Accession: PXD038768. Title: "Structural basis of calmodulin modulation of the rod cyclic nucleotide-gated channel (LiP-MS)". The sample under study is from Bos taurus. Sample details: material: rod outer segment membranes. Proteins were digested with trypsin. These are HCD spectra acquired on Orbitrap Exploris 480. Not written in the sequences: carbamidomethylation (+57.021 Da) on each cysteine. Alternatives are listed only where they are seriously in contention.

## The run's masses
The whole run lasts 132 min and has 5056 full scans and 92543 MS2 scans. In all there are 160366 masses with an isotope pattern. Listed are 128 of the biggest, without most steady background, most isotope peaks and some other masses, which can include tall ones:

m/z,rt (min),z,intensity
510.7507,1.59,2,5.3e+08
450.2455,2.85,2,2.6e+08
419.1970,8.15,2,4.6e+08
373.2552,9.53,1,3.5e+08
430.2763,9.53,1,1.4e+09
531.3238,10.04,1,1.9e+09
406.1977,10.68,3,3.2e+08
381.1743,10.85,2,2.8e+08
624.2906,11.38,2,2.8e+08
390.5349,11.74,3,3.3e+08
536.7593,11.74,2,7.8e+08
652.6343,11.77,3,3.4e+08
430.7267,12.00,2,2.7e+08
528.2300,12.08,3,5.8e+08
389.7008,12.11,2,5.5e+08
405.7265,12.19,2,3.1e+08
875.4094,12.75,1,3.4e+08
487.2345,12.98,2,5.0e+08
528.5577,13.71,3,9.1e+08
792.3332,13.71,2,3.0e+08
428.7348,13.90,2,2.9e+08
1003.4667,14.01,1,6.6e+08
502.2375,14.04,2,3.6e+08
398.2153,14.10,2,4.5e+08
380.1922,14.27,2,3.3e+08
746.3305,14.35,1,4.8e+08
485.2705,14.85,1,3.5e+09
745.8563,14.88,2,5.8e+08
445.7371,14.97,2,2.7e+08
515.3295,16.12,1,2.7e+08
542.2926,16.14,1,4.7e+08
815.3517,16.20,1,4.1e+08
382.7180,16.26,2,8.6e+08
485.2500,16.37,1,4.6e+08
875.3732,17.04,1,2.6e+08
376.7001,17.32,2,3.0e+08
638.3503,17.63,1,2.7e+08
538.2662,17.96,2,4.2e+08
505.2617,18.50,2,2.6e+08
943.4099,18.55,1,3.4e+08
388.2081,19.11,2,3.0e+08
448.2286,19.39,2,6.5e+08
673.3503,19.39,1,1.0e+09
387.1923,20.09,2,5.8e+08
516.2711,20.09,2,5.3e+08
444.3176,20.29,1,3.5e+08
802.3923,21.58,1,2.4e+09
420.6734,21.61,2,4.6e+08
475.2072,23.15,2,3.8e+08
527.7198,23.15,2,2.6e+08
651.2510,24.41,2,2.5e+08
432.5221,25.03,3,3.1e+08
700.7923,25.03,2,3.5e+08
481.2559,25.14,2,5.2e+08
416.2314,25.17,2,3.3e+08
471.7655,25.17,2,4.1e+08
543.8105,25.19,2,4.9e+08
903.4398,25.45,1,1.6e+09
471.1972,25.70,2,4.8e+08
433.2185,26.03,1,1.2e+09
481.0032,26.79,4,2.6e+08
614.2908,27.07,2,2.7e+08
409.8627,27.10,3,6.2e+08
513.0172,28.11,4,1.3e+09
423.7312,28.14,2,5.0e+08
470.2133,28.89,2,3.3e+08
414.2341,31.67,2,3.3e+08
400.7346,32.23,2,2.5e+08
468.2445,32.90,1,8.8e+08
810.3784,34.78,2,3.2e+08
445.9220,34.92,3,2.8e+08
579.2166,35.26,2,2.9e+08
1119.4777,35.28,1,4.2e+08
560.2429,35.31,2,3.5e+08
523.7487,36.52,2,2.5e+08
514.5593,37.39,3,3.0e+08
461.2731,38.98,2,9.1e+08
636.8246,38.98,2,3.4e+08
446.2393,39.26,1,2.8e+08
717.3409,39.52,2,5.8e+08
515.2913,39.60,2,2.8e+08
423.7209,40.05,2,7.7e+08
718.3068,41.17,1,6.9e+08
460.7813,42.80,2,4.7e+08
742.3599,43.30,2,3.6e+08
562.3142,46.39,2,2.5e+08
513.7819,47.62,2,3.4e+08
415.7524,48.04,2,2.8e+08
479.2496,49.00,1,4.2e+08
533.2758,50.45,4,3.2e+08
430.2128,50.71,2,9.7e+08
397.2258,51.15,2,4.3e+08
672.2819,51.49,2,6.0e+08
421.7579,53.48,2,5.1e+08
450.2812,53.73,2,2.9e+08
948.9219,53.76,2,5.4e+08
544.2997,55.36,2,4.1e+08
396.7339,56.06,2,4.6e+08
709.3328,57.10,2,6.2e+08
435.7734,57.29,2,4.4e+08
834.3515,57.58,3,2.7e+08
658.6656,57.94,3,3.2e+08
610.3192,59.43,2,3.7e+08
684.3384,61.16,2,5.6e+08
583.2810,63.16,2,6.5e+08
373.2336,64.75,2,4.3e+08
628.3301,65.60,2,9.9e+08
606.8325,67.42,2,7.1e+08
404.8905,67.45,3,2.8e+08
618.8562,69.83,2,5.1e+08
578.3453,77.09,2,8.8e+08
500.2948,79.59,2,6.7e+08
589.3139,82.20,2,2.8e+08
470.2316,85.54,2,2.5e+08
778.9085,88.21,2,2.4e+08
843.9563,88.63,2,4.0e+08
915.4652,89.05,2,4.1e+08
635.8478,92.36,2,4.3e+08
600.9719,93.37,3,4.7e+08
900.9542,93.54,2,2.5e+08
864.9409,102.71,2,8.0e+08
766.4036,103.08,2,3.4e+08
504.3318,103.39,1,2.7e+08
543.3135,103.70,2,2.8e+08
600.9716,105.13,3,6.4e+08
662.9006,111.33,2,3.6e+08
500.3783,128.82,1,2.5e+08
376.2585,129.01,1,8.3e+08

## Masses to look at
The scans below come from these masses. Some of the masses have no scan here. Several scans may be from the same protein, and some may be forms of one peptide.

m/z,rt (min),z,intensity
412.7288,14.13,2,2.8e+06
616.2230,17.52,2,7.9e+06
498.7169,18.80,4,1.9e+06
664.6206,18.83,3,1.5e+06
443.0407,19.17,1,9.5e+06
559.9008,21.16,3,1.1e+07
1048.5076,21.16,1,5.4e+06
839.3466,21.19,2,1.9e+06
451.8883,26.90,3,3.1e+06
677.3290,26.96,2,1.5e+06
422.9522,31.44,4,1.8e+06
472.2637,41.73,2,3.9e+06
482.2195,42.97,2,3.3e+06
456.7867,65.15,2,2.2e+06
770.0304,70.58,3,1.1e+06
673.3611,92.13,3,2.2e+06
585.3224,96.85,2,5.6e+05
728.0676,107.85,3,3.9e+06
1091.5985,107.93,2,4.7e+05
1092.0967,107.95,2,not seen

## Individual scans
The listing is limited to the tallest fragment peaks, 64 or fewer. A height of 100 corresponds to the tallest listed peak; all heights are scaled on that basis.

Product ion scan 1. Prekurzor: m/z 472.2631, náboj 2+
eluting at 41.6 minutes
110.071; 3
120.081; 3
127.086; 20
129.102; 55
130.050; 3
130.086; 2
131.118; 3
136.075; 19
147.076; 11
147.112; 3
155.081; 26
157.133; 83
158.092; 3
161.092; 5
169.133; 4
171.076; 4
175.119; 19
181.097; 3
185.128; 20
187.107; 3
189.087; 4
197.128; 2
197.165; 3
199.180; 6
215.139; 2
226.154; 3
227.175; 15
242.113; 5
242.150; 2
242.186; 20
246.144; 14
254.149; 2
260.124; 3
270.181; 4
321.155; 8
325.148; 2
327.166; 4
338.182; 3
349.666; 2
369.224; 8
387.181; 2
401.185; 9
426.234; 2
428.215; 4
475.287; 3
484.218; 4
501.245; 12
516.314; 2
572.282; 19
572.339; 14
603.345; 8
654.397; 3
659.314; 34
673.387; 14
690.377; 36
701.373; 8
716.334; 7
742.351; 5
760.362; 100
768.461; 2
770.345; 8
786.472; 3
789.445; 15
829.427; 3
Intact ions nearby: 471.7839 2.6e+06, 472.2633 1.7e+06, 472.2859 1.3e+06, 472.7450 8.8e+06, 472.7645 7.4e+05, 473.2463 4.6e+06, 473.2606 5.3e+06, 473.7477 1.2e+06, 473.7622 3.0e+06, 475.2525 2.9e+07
Fragment assignments: y6+ = 690.377 | b2+ = 155.081 | a2+ = 127.086 | y1+ = 175.119 | y7+ = 789.445 | y5+ = 603.345 | b5+ = 428.215 | a3+ = 226.154 | y1-NH3+ = 158.092 | b3+ = 254.149 | y4+ = 516.314
Likeliest peptide: GPVSSEVIR, 0.99
From: Ectonucleotide pyrophosphatase/phosphodiesterase family member 1 (ENPP1, F1MNS5)

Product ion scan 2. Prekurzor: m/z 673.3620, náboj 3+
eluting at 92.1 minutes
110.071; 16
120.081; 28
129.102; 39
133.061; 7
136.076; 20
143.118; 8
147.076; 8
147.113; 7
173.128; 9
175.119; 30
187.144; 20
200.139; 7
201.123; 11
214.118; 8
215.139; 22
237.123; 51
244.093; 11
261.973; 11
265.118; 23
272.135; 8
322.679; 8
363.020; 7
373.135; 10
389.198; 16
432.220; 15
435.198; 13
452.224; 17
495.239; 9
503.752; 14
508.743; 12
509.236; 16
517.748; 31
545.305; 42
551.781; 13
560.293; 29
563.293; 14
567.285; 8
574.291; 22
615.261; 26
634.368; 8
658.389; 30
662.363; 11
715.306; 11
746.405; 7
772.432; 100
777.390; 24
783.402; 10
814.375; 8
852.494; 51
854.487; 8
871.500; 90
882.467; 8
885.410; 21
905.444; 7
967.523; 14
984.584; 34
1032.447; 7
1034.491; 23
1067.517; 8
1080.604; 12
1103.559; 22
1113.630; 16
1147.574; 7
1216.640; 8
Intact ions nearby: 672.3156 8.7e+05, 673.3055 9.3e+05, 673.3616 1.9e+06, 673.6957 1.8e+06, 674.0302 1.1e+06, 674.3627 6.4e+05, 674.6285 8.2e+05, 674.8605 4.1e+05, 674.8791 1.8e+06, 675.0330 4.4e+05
Fragment assignments: y6+ = 772.432 | y7+ = 871.500 | y4+ = 545.305 | y8+ = 984.584 | b8++ = 517.748 | y5+ = 658.389 | y1+ = 175.119 | b6+ = 777.390 | b8+ = 1034.491 | b9++ = 574.291 | Imm-Y = 136.076 | y9+ = 1113.630 | b6++ = 389.198 | b8-NH3++ = 509.236 | y3+ = 432.220 | b4+ = 563.293 | b3+ = 435.198 | b8-H2O++ = 508.743 | b5+ = 662.363 | DQ internal = 244.093 | DQE internal = 373.135 | b5-H2O++ = 322.679 | VN internal = 214.118 | b2+ = 272.135 | a5+ = 634.368 | b7+ = 905.444 | b9+ = 1147.574
Likeliest peptide: RDYKVDQEIVNIIQER, 0.99
From: NADH dehydrogenase [ubiquinone] 1 beta subcomplex subunit 10 (NDUFB10, Q02373)

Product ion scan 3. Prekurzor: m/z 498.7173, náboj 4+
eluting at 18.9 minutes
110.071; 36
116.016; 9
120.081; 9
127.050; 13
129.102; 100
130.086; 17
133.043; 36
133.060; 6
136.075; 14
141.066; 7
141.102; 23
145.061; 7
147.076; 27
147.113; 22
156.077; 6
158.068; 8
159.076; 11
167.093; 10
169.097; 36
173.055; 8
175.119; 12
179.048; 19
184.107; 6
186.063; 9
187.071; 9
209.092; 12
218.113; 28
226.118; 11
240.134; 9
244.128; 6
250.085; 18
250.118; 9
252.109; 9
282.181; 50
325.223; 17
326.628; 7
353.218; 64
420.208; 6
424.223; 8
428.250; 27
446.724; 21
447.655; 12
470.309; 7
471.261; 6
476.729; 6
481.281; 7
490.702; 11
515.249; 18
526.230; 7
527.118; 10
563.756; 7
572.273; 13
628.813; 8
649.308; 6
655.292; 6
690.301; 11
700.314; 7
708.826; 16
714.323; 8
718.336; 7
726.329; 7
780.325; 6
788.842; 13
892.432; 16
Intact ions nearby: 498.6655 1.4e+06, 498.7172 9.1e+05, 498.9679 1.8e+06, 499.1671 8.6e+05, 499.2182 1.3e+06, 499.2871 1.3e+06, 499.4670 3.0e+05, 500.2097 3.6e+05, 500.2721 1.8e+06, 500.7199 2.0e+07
Fragment assignments: y1-H2O+ = 129.102 | Imm-H = 110.071 | Imm-C(cam) = 133.043 | y1+ = 147.113 | y8++ = 446.724 | y9++ = 515.249 | y1-NH3+ = 130.086 | y12++ = 708.826 | y8+ = 892.432 | y13++ = 788.842 | y10++ = 572.273 | b2-H2O+ = 226.118 | y3++ = 167.093 | y11++ = 628.813 | y10-NH3++ = 563.756 | y13+++ = 526.230 | y12-NH3++ = 700.314 | b2+ = 244.128 | y5+ = 649.308 | y13-NH3++ = 780.325
Likeliest peptide: DKGDCCINHGSVCRGEK, 0.99
From: Ectonucleotide pyrophosphatase/phosphodiesterase family member 1 (ENPP1, F1MNS5)

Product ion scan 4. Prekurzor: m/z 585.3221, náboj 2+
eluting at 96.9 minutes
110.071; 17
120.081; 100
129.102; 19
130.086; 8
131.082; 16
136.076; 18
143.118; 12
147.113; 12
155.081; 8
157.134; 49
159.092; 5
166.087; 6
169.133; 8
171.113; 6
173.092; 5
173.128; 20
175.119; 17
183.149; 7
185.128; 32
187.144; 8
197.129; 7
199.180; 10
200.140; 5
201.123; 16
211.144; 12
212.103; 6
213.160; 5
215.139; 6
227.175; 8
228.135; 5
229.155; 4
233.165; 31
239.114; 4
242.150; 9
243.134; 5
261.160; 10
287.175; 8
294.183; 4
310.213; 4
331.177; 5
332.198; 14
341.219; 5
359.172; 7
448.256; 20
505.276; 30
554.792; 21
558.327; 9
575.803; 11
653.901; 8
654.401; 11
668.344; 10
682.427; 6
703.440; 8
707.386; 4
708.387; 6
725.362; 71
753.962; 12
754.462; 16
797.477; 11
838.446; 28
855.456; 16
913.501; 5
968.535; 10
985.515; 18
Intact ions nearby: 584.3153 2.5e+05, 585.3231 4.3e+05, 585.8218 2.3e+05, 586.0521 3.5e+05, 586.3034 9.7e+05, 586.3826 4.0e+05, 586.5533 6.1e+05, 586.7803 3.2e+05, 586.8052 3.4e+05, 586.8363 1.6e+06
Fragment assignments: Imm-F = 120.081 | y7+ = 725.362 | a2+ = 157.134 | b2+ = 185.128 | LF-CO internal = 233.165 | y5+ = 505.276 | y8+ = 838.446 | y4+ = 448.256 | y1-H2O+ = 129.102 | Imm-Y = 136.076 | y9+ = 985.515 | b3+ = 332.198 | IG-CO internal = 143.118 | y1+ = 147.113 | y6+ = 668.344 | LF internal = 261.160 | GP internal = 155.081 | y1-NH3+ = 130.086 | GPGF internal = 359.172 | GPG internal = 212.103 | IG internal = 171.113 | y2+ = 294.183
Likeliest peptide: ALFIGYGPGFK, 0.99
From: Ectonucleotide pyrophosphatase/phosphodiesterase family member 1 (ENPP1, F1MNS5)

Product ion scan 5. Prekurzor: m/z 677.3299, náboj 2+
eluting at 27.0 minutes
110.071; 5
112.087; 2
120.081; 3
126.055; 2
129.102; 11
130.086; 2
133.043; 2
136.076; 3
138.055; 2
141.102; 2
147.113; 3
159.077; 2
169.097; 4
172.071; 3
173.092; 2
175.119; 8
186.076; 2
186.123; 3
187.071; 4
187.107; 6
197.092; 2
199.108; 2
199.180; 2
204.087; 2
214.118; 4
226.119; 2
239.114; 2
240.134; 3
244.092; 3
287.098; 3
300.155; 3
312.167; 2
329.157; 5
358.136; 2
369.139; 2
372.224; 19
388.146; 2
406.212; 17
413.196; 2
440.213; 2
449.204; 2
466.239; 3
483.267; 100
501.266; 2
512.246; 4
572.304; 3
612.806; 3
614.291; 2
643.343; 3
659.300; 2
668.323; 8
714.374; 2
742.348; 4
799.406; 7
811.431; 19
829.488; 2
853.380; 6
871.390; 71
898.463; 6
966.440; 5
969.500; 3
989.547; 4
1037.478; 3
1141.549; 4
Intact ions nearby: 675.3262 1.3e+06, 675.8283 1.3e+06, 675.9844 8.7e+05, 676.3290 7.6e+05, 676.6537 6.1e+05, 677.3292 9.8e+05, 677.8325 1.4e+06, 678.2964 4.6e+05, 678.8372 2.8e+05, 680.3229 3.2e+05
Fragment assignments: y5+ = 483.267 | b9+ = 871.390 | y8++ = 406.212 | y1+ = 175.119 | precursor-H2O++ = 668.323 | b9-H2O+ = 853.380 | N(+0.98)GR internal = 329.157 | y10-NH3+ = 966.440 | b2+ = 187.071 | y13++ = 612.806 | y5-NH3+ = 466.239 | y11-NH3+ = 1037.478 | AGN(+0.98) internal = 244.092 | b3+ = 300.155 | Imm-R-NH3 = 112.087 | y3-NH3+ = 312.167 | a2+ = 159.077
Likeliest peptide: EGLAGN(+0.98)GRDPGPGR, 0.75
From: Ectonucleotide pyrophosphatase/phosphodiesterase family member 1 (ENPP1, F1MNS5), if the peptide is right

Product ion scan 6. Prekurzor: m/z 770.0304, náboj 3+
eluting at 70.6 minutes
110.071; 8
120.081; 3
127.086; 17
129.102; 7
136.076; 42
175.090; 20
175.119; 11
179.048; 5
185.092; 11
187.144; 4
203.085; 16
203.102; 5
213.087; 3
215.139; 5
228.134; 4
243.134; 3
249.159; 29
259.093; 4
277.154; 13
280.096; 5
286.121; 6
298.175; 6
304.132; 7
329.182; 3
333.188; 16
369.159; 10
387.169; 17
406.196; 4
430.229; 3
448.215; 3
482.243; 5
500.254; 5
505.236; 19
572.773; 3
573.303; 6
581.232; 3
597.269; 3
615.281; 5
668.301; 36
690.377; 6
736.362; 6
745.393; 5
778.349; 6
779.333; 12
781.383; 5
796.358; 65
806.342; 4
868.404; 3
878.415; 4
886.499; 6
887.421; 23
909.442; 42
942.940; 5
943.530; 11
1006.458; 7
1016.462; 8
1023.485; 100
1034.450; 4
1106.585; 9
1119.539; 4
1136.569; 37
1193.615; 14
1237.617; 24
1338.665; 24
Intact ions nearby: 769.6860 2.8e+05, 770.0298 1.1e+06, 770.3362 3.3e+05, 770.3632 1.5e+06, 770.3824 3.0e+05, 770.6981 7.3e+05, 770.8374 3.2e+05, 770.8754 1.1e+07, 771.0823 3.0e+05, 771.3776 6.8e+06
Fragment assignments: Imm-Y = 136.076 | a2+ = 249.159 | y17++ = 887.421 | y11+ = 1193.615 | b2+ = 277.154 | y1+ = 175.119 | y10+ = 1106.585 | y19++ = 1016.462 | Imm-H = 110.071 | y8+ = 886.499 | y6+ = 690.377 | y18-H2O++ = 942.940 | y15++ = 781.383 | y17-H2O++ = 878.415 | b3+ = 406.196 | PDSSGH internal = 581.232
Likeliest peptide: YLEEPDSSGHSYGPVSSEVIR, 0.99
From: Ectonucleotide pyrophosphatase/phosphodiesterase family member 1 (ENPP1, F1MNS5)

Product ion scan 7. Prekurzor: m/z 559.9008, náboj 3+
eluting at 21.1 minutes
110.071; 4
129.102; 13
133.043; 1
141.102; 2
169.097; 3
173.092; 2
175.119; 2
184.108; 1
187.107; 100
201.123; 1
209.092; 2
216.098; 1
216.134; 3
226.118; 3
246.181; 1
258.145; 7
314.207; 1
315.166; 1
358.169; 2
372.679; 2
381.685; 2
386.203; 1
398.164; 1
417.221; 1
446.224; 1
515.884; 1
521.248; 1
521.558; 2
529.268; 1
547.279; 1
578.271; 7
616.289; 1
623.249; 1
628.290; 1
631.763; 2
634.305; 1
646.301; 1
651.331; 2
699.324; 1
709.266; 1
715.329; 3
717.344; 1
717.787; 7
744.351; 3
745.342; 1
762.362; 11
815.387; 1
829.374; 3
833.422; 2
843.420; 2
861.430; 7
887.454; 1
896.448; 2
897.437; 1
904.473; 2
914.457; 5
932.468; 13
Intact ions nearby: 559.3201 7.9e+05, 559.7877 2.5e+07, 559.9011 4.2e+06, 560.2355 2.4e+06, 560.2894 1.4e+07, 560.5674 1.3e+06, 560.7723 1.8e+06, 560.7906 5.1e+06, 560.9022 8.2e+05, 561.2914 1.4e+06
Relative to scan 3, the neutral mass is about 314.16 Da lighter. Moved by the same mass, divided by the ion's charge: that scan's y8+ to 578.271 (y5+ here), y9++ to 358.169 (y6++ here), y13++ to 631.763 (y10++ here).
Fragment assignments: y12++ = 717.787 | y5+ = 578.271 | Imm-H = 110.071 | y7+ = 829.374 | y6+ = 715.329 | b2-H2O+ = 226.118 | a2+ = 216.134 | y1+ = 175.119 | y10++ = 631.763 | y6++ = 358.169 | y13+++ = 521.558 | y12-NH3++ = 709.266 | y4+ = 521.248 | b4-H2O+ = 398.164 | Imm-C(cam) = 133.043 | y10-NH3++ = 623.249
Likeliest peptide: DKGDCCINHGSVCR, 0.99
From: Ectonucleotide pyrophosphatase/phosphodiesterase family member 1 (ENPP1, F1MNS5)

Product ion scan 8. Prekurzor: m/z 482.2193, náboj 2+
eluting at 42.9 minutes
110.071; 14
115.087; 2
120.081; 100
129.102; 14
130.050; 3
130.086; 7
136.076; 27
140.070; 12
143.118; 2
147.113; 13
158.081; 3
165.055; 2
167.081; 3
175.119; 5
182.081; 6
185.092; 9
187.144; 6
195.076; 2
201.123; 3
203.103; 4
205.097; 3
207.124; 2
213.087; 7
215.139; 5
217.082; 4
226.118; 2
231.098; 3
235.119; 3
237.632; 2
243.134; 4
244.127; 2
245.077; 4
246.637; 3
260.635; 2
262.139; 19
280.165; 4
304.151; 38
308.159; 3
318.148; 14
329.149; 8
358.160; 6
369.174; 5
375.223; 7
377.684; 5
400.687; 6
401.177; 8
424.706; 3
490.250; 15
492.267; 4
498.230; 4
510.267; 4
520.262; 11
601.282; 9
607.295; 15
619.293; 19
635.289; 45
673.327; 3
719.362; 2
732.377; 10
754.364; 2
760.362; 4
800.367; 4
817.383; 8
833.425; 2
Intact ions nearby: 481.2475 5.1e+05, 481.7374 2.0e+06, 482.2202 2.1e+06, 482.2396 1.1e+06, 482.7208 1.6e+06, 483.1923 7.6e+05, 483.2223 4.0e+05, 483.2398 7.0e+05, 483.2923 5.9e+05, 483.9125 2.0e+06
Fragment assignments: Imm-F = 120.081 | b5+ = 635.289 | Imm-Y = 136.076 | a5+ = 607.295 | Imm-H = 110.071 | b5++ = 318.148 | ERPH internal = 520.262 | y2+ = 329.149 | b3+ = 401.177 | y1+ = 182.081 | a2+ = 217.082 | b2+ = 245.077 | b4+ = 498.230 | PH internal = 235.119 | y6++ = 424.706 | y5+ = 719.362 | PH-CO internal = 207.124
Likeliest peptide: DERPHFY, 0.98
From: Ectonucleotide pyrophosphatase/phosphodiesterase family member 1 (ENPP1, F1MNS5)

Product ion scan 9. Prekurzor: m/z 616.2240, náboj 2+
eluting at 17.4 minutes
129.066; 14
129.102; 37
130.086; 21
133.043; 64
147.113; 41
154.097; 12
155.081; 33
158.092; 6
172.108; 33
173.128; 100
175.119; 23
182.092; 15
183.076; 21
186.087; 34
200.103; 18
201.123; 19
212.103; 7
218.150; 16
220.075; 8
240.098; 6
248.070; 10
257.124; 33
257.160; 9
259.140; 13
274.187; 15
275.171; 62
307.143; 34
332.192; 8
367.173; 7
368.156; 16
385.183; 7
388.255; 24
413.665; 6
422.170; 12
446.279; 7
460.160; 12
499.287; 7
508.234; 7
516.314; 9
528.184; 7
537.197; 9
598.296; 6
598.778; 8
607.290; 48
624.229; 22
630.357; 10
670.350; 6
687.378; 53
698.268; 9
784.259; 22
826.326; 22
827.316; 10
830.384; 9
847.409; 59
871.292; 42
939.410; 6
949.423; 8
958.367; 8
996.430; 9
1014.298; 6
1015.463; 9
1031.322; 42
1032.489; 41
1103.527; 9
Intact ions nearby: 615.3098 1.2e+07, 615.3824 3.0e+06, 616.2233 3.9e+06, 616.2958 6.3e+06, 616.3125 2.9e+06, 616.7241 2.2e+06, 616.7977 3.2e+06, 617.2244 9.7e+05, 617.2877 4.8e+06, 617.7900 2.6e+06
Fragment assignments: a2+ = 173.128 | Imm-C(cam) = 133.043 | y7+ = 871.292 | y8+ = 1031.322 | y1+ = 147.113 | y1-H2O+ = 129.102 | y2+ = 307.143 | y6+ = 784.259 | y5+ = 624.229 | y1-NH3+ = 130.086 | b2+ = 201.123 | y3+ = 422.170 | y4+ = 537.197 | y8-NH3+ = 1014.298
Likeliest peptide: SLCSCSDDCK, 0.99
From: Ectonucleotide pyrophosphatase/phosphodiesterase family member 1 (ENPP1, F1MNS5)

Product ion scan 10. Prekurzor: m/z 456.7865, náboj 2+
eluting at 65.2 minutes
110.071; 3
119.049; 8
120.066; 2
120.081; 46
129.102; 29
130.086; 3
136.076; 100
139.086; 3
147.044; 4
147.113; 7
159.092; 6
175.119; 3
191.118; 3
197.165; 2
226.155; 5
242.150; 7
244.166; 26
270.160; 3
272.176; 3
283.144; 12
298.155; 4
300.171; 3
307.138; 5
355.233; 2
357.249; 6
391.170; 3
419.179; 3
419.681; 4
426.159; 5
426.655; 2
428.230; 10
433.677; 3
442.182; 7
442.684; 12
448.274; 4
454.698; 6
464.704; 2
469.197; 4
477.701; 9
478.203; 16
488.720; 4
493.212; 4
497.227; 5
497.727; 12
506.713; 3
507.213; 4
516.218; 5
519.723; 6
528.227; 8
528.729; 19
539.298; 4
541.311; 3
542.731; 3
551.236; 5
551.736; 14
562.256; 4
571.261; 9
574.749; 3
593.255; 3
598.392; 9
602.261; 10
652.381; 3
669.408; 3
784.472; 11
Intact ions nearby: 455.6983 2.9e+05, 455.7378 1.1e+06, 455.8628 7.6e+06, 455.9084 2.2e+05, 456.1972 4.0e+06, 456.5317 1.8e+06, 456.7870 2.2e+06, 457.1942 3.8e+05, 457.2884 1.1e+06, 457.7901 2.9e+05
Fragment assignments: y1-H2O+ = 129.102 | y2+ = 244.166 | y6+ = 784.472 | y5+ = 598.392 | y1+ = 147.113 | Imm-W = 159.092 | y3+ = 357.249 | y2-H2O+ = 226.155 | b2-NH3+ = 298.155 | b4-NH3+ = 539.298 | precursor-NH3++ = 448.274 | y1-NH3+ = 130.086 | b5+ = 669.408 | b5-NH3+ = 652.381
Likeliest peptide: KWLQLPK, 0.98
From: Ectonucleotide pyrophosphatase/phosphodiesterase family member 1 (ENPP1, F1MNS5)

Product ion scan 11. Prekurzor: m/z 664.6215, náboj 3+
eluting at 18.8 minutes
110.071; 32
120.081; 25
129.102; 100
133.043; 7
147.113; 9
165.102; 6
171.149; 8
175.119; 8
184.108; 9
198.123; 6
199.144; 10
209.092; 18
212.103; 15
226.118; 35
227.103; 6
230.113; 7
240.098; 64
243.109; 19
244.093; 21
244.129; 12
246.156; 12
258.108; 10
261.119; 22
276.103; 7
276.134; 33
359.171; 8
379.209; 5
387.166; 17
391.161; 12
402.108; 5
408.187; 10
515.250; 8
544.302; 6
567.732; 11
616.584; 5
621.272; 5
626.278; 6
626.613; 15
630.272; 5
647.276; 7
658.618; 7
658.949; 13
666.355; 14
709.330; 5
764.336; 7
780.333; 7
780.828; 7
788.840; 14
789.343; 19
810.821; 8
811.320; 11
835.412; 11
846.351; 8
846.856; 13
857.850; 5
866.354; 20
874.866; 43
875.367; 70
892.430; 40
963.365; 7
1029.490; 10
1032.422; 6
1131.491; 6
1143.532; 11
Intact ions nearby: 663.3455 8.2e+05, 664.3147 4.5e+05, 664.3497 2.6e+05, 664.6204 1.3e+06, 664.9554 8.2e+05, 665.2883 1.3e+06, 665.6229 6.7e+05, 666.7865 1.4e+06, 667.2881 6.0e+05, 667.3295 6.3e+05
The same neutral mass as scan 3, in a different charge state and at about the same time. Shared peaks include that scan's b2+, y1+, y8+, y9++ and y13++.
Fragment assignments: y1-H2O+ = 129.102 | y15++ M+1 = 875.367 | y15++ = 874.866 | y8+ = 892.430 | b2-H2O+ = 226.118 | Imm-H = 110.071 | y15-NH3++ = 866.354 | y13++ M+1 = 789.343 | y13++ = 788.840 | y14++ M+1 = 846.856 | precursor-NH3+++ = 658.949 | b2+ = 244.129 | y7+ = 835.412 | y10+ = 1143.532 | y9+ = 1029.490 | y1+ = 147.113 | y9++ = 515.250 | y14++ = 846.351 | y13-NH3++ M+1 = 780.828 | Imm-C(cam) = 133.043 | precursor-H2O+++ = 658.618 | y13-NH3++ = 780.333 | b8+ = 963.365 | b2-NH3+ = 227.103 | y16+++ = 626.278
Likeliest peptide: DKGDCCINHGSVCRGEK, 0.99
From: Ectonucleotide pyrophosphatase/phosphodiesterase family member 1 (ENPP1, F1MNS5)

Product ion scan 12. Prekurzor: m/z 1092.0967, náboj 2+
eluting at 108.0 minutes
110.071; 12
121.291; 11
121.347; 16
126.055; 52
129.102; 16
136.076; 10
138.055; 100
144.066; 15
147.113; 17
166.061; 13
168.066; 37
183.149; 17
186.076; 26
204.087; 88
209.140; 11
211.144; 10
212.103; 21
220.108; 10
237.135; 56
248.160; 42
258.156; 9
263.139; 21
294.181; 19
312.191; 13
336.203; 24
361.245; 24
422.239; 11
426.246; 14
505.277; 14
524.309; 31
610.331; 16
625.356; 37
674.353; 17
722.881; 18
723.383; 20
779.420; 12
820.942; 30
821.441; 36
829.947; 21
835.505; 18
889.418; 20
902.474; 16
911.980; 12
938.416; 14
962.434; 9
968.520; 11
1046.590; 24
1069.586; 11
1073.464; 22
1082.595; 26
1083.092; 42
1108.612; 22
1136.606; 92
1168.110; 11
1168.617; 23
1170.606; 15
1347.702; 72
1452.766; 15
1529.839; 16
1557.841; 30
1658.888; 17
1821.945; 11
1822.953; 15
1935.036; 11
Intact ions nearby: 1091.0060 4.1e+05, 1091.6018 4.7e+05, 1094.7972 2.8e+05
Fragment assignments: b11+ = 1136.606 | b13+ = 1347.702 | precursor-NH3++ = 1083.092 | y2+ = 248.160 | y5+ = 625.356 | b16-NH3++ = 821.441 | y4+ = 524.309 | b16-H2O++ = 820.942 | b15+ = 1557.841 | precursor-H2O++ = 1082.595 | y3+ = 361.245 | y9+ = 1046.590 | a11+ = 1108.612 | b16++ = 829.947 | PN internal = 212.103 | b14++ M+1 = 723.383 | PIT-H2O internal = 294.181 | b14++ = 722.881 | b13++ = 674.353 | b16+ = 1658.888 | LP-CO internal = 183.149 | y1+ = 147.113 | b6+ = 610.331 | y1-H2O+ = 129.102 | b17-H2O++ = 902.474 | a15+ = 1529.839 | b17+ M+1 = 1822.953 | b4+ = 426.246 | PIT internal = 312.191 | b15++ = 779.420 | LPNP internal = 422.239 | b17+ = 1821.945 | b18+ = 1935.036 | LP internal = 211.144 | Imm-Y = 136.076 | b2+ = 258.156
Likeliest peptide: RTPAPSPQTSLPNPITYLTK selected as M+1, 0.99
From: NADH dehydrogenase [ubiquinone] 1 beta subcomplex subunit 10 (NDUFB10, Q02373)

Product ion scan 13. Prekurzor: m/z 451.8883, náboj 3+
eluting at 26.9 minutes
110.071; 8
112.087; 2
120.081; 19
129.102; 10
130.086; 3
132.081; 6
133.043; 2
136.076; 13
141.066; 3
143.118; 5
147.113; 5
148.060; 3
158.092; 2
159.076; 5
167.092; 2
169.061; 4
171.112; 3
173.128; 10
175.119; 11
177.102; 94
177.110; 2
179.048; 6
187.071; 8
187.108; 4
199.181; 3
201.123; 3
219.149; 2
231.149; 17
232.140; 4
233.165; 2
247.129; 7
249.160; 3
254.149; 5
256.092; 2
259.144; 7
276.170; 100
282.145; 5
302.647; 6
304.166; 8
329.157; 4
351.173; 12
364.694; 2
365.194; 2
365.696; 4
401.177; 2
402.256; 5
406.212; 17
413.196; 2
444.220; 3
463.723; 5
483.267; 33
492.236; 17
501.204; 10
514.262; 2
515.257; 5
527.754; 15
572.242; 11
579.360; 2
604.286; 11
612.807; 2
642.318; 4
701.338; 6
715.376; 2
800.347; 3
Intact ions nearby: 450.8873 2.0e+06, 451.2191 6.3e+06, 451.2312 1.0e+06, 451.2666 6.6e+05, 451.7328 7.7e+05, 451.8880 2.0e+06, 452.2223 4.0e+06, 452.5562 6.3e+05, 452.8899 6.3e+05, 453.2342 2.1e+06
Fragment assignments: y5+ = 483.267 | y8++ = 406.212 | y10++ = 492.236 | y11++ = 527.754 | y1+ = 175.119 | b2+ = 187.071 | b3-H2O+ = 282.145 | y9++ = 463.723 | a2+ = 159.076 | N(+0.98)GR internal = 329.157 | y2+ = 232.140 | b2-H2O+ = 169.061 | Imm-R-NH3 = 112.087 | y13++ = 612.807 | y1-NH3+ = 158.092
Likeliest peptide: EGLAGN(+0.98)GRDPGPGR, 0.99
From: Ectonucleotide pyrophosphatase/phosphodiesterase family member 1 (ENPP1, F1MNS5)

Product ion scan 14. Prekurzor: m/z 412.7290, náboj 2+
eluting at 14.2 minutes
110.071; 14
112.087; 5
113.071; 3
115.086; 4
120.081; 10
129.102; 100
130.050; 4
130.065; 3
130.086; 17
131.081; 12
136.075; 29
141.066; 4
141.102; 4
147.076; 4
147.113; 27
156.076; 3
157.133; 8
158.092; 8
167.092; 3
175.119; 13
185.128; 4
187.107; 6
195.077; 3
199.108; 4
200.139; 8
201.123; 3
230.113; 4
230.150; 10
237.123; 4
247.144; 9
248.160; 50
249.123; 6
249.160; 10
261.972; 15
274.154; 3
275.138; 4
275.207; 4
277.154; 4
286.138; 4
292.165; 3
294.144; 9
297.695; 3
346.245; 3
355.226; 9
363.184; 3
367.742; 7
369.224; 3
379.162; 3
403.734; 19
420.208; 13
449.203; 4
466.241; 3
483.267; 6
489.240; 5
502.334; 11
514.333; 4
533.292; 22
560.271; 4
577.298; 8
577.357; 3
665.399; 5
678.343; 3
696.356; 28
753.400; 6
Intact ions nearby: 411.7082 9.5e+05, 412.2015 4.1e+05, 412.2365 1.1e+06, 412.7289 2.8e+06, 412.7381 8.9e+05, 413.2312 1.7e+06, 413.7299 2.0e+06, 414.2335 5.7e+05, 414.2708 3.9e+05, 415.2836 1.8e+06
Fragment assignments: y1-H2O+ = 129.102 | y2+ = 248.160 | Imm-Y = 136.075 | y6+ = 696.356 | y1+ = 147.113 | y5+ = 533.292 | y1-NH3+ = 130.086 | y4+ = 420.208 | y2-H2O+ = 230.150 | b5+ = 577.298 | b2-NH3+ = 275.138 | YLGD internal = 449.203 | b5-NH3+ = 560.271 | LGD internal = 286.138 | b2+ = 292.165 | y3+ = 363.184 | b2-H2O+ = 274.154 | b6+ = 678.343
Likeliest peptide: KYLGDTK, 0.99
From: Ectonucleotide pyrophosphatase/phosphodiesterase family member 1 (ENPP1, F1MNS5)

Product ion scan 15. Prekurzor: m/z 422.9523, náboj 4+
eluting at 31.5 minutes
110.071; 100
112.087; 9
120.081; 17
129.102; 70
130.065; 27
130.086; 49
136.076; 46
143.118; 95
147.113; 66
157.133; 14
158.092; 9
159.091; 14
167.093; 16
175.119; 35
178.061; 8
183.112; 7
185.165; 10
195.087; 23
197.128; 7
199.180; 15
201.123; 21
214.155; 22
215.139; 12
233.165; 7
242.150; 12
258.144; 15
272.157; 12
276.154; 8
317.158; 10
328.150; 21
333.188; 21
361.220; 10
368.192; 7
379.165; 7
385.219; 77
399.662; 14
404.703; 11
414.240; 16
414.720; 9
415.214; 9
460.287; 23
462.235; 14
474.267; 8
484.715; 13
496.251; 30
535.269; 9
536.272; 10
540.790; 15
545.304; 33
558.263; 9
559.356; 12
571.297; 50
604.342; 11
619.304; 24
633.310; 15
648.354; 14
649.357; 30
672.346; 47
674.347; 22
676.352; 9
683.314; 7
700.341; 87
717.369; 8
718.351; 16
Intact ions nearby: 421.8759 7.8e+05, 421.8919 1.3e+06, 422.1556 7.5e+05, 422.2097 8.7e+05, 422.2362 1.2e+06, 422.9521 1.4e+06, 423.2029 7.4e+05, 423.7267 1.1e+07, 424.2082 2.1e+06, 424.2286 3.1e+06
Fragment assignments: Imm-H = 110.071 | Imm-Y = 136.076 | y1+ = 175.119 | y4+ = 496.251 | y3+ = 333.188 | y5+ = 633.310 | b6-NH3++ = 399.662 | b8-NH3++ = 484.715 | y5++ = 317.158 | Imm-R-NH3 = 112.087 | y1-NH3+ = 158.092
Likeliest peptide: QDRYHDLGAHYSAR, 0.75
From: NADH dehydrogenase [ubiquinone] 1 beta subcomplex subunit 10 (NDUFB10, Q02373), if the peptide is right

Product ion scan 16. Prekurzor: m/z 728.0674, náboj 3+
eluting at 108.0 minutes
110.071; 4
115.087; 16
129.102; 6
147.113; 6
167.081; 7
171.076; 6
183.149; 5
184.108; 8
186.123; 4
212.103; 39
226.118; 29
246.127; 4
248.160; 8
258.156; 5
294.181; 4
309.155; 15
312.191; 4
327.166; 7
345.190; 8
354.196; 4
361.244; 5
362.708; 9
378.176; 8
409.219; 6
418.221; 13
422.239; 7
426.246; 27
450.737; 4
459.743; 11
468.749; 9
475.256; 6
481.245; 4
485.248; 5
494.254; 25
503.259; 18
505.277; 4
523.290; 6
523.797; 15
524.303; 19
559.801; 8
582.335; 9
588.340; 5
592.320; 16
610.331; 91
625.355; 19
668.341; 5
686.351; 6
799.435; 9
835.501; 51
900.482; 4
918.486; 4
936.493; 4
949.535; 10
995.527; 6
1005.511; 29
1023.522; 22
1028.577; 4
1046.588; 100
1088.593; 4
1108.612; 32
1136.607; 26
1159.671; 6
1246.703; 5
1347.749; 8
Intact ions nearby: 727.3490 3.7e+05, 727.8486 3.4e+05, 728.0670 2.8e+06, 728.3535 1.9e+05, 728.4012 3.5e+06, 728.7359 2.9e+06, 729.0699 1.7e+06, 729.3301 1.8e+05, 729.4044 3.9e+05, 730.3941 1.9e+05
Fragment assignments: y9+ = 1046.588 | b6+ = 610.331 | PN internal = 212.103 | a11+ = 1108.612 | PQ internal = 226.118 | b10-H2O+ = 1005.511 | b4+ = 426.246 | b11+ = 1136.607 | b10+ = 1023.522 | y5+ = 625.355 | y4+ = 524.303 | b10-H2O++ = 503.259 | b6-H2O+ = 592.320 | y9++ = 523.797 | PNP internal = 309.155 | b8++ = 418.221 | b9-H2O++ = 459.743 | y8+ = 949.535 | a6+ = 582.335 | b9++ = 468.749 | y12+ = 1347.749 | PN-CO internal = 184.108 | b11-H2O++ = 559.801 | y2+ = 248.160 | b7-H2O++ = 345.190 | LPNP internal = 422.239 | PQT internal = 327.166 | a10+ = 995.527 | y1-H2O+ = 129.102 | b4-NH3+ = 409.219 | PNPITY internal = 686.351 | PNPIT internal = 523.290 | y10+ = 1159.671 | PITY internal = 475.256 | y1+ = 147.113 | y11+ = 1246.703 | b2+ = 258.156 | PITYL internal = 588.340 | y3+ = 361.244 | PIT internal = 312.191 | b7++ = 354.196 | b9+ = 936.493 | PIT-H2O internal = 294.181 | b9-H2O+ = 918.486 | y9-H2O+ = 1028.577
Likeliest peptide: RTPAPSPQTSLPNPITYLTK, 0.99
From: NADH dehydrogenase [ubiquinone] 1 beta subcomplex subunit 10 (NDUFB10, Q02373)

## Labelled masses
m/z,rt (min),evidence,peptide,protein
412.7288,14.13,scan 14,KYLGDTK,ENPP1
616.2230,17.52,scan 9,SLCSCSDDCK,ENPP1
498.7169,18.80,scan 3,DKGDCCINHGSVCRGEK,ENPP1
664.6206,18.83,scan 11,DKGDCCINHGSVCRGEK,ENPP1
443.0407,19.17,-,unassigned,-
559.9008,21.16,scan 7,DKGDCCINHGSVCR,ENPP1
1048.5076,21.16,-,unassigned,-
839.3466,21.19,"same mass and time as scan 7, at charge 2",DKGDCCINHGSVCR,ENPP1
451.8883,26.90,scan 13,EGLAGN(+0.98)GRDPGPGR,ENPP1
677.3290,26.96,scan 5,EGLAGN(+0.98)GRDPGPGR (uncertain),"ENPP1, if the peptide is right"
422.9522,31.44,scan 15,QDRYHDLGAHYSAR (uncertain),"NDUFB10, if the peptide is right"
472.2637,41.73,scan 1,GPVSSEVIR,ENPP1
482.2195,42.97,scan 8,DERPHFY,ENPP1
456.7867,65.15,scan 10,KWLQLPK,ENPP1
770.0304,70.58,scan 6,YLEEPDSSGHSYGPVSSEVIR,ENPP1
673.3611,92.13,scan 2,RDYKVDQEIVNIIQER,NDUFB10
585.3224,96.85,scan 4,ALFIGYGPGFK,ENPP1
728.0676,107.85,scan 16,RTPAPSPQTSLPNPITYLTK,NDUFB10
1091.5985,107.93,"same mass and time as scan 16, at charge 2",RTPAPSPQTSLPNPITYLTK,NDUFB10
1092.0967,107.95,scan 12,RTPAPSPQTSLPNPITYLTK selected as M+1,NDUFB10

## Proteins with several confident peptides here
- Scans 1, 3, 4, 6, 7, 8, 9, 10, 11, 13 and 14: 10 peptides of Ectonucleotide pyrophosphatase/phosphodiesterase family member 1 (ENPP1, F1MNS5). These scans cover residues 22-35, 162-188, 355-368, 371-391, 439-445 and 546-556 of its 924 residues. Scan 5 may belong here too.
- Scans 2, 12 and 16: 2 peptides of NADH dehydrogenase [ubiquinone] 1 beta subcomplex subunit 10 (NDUFB10, Q02373). These scans cover residues 16-35 and 94-109 of its 176 residues. Scan 15 may belong here too.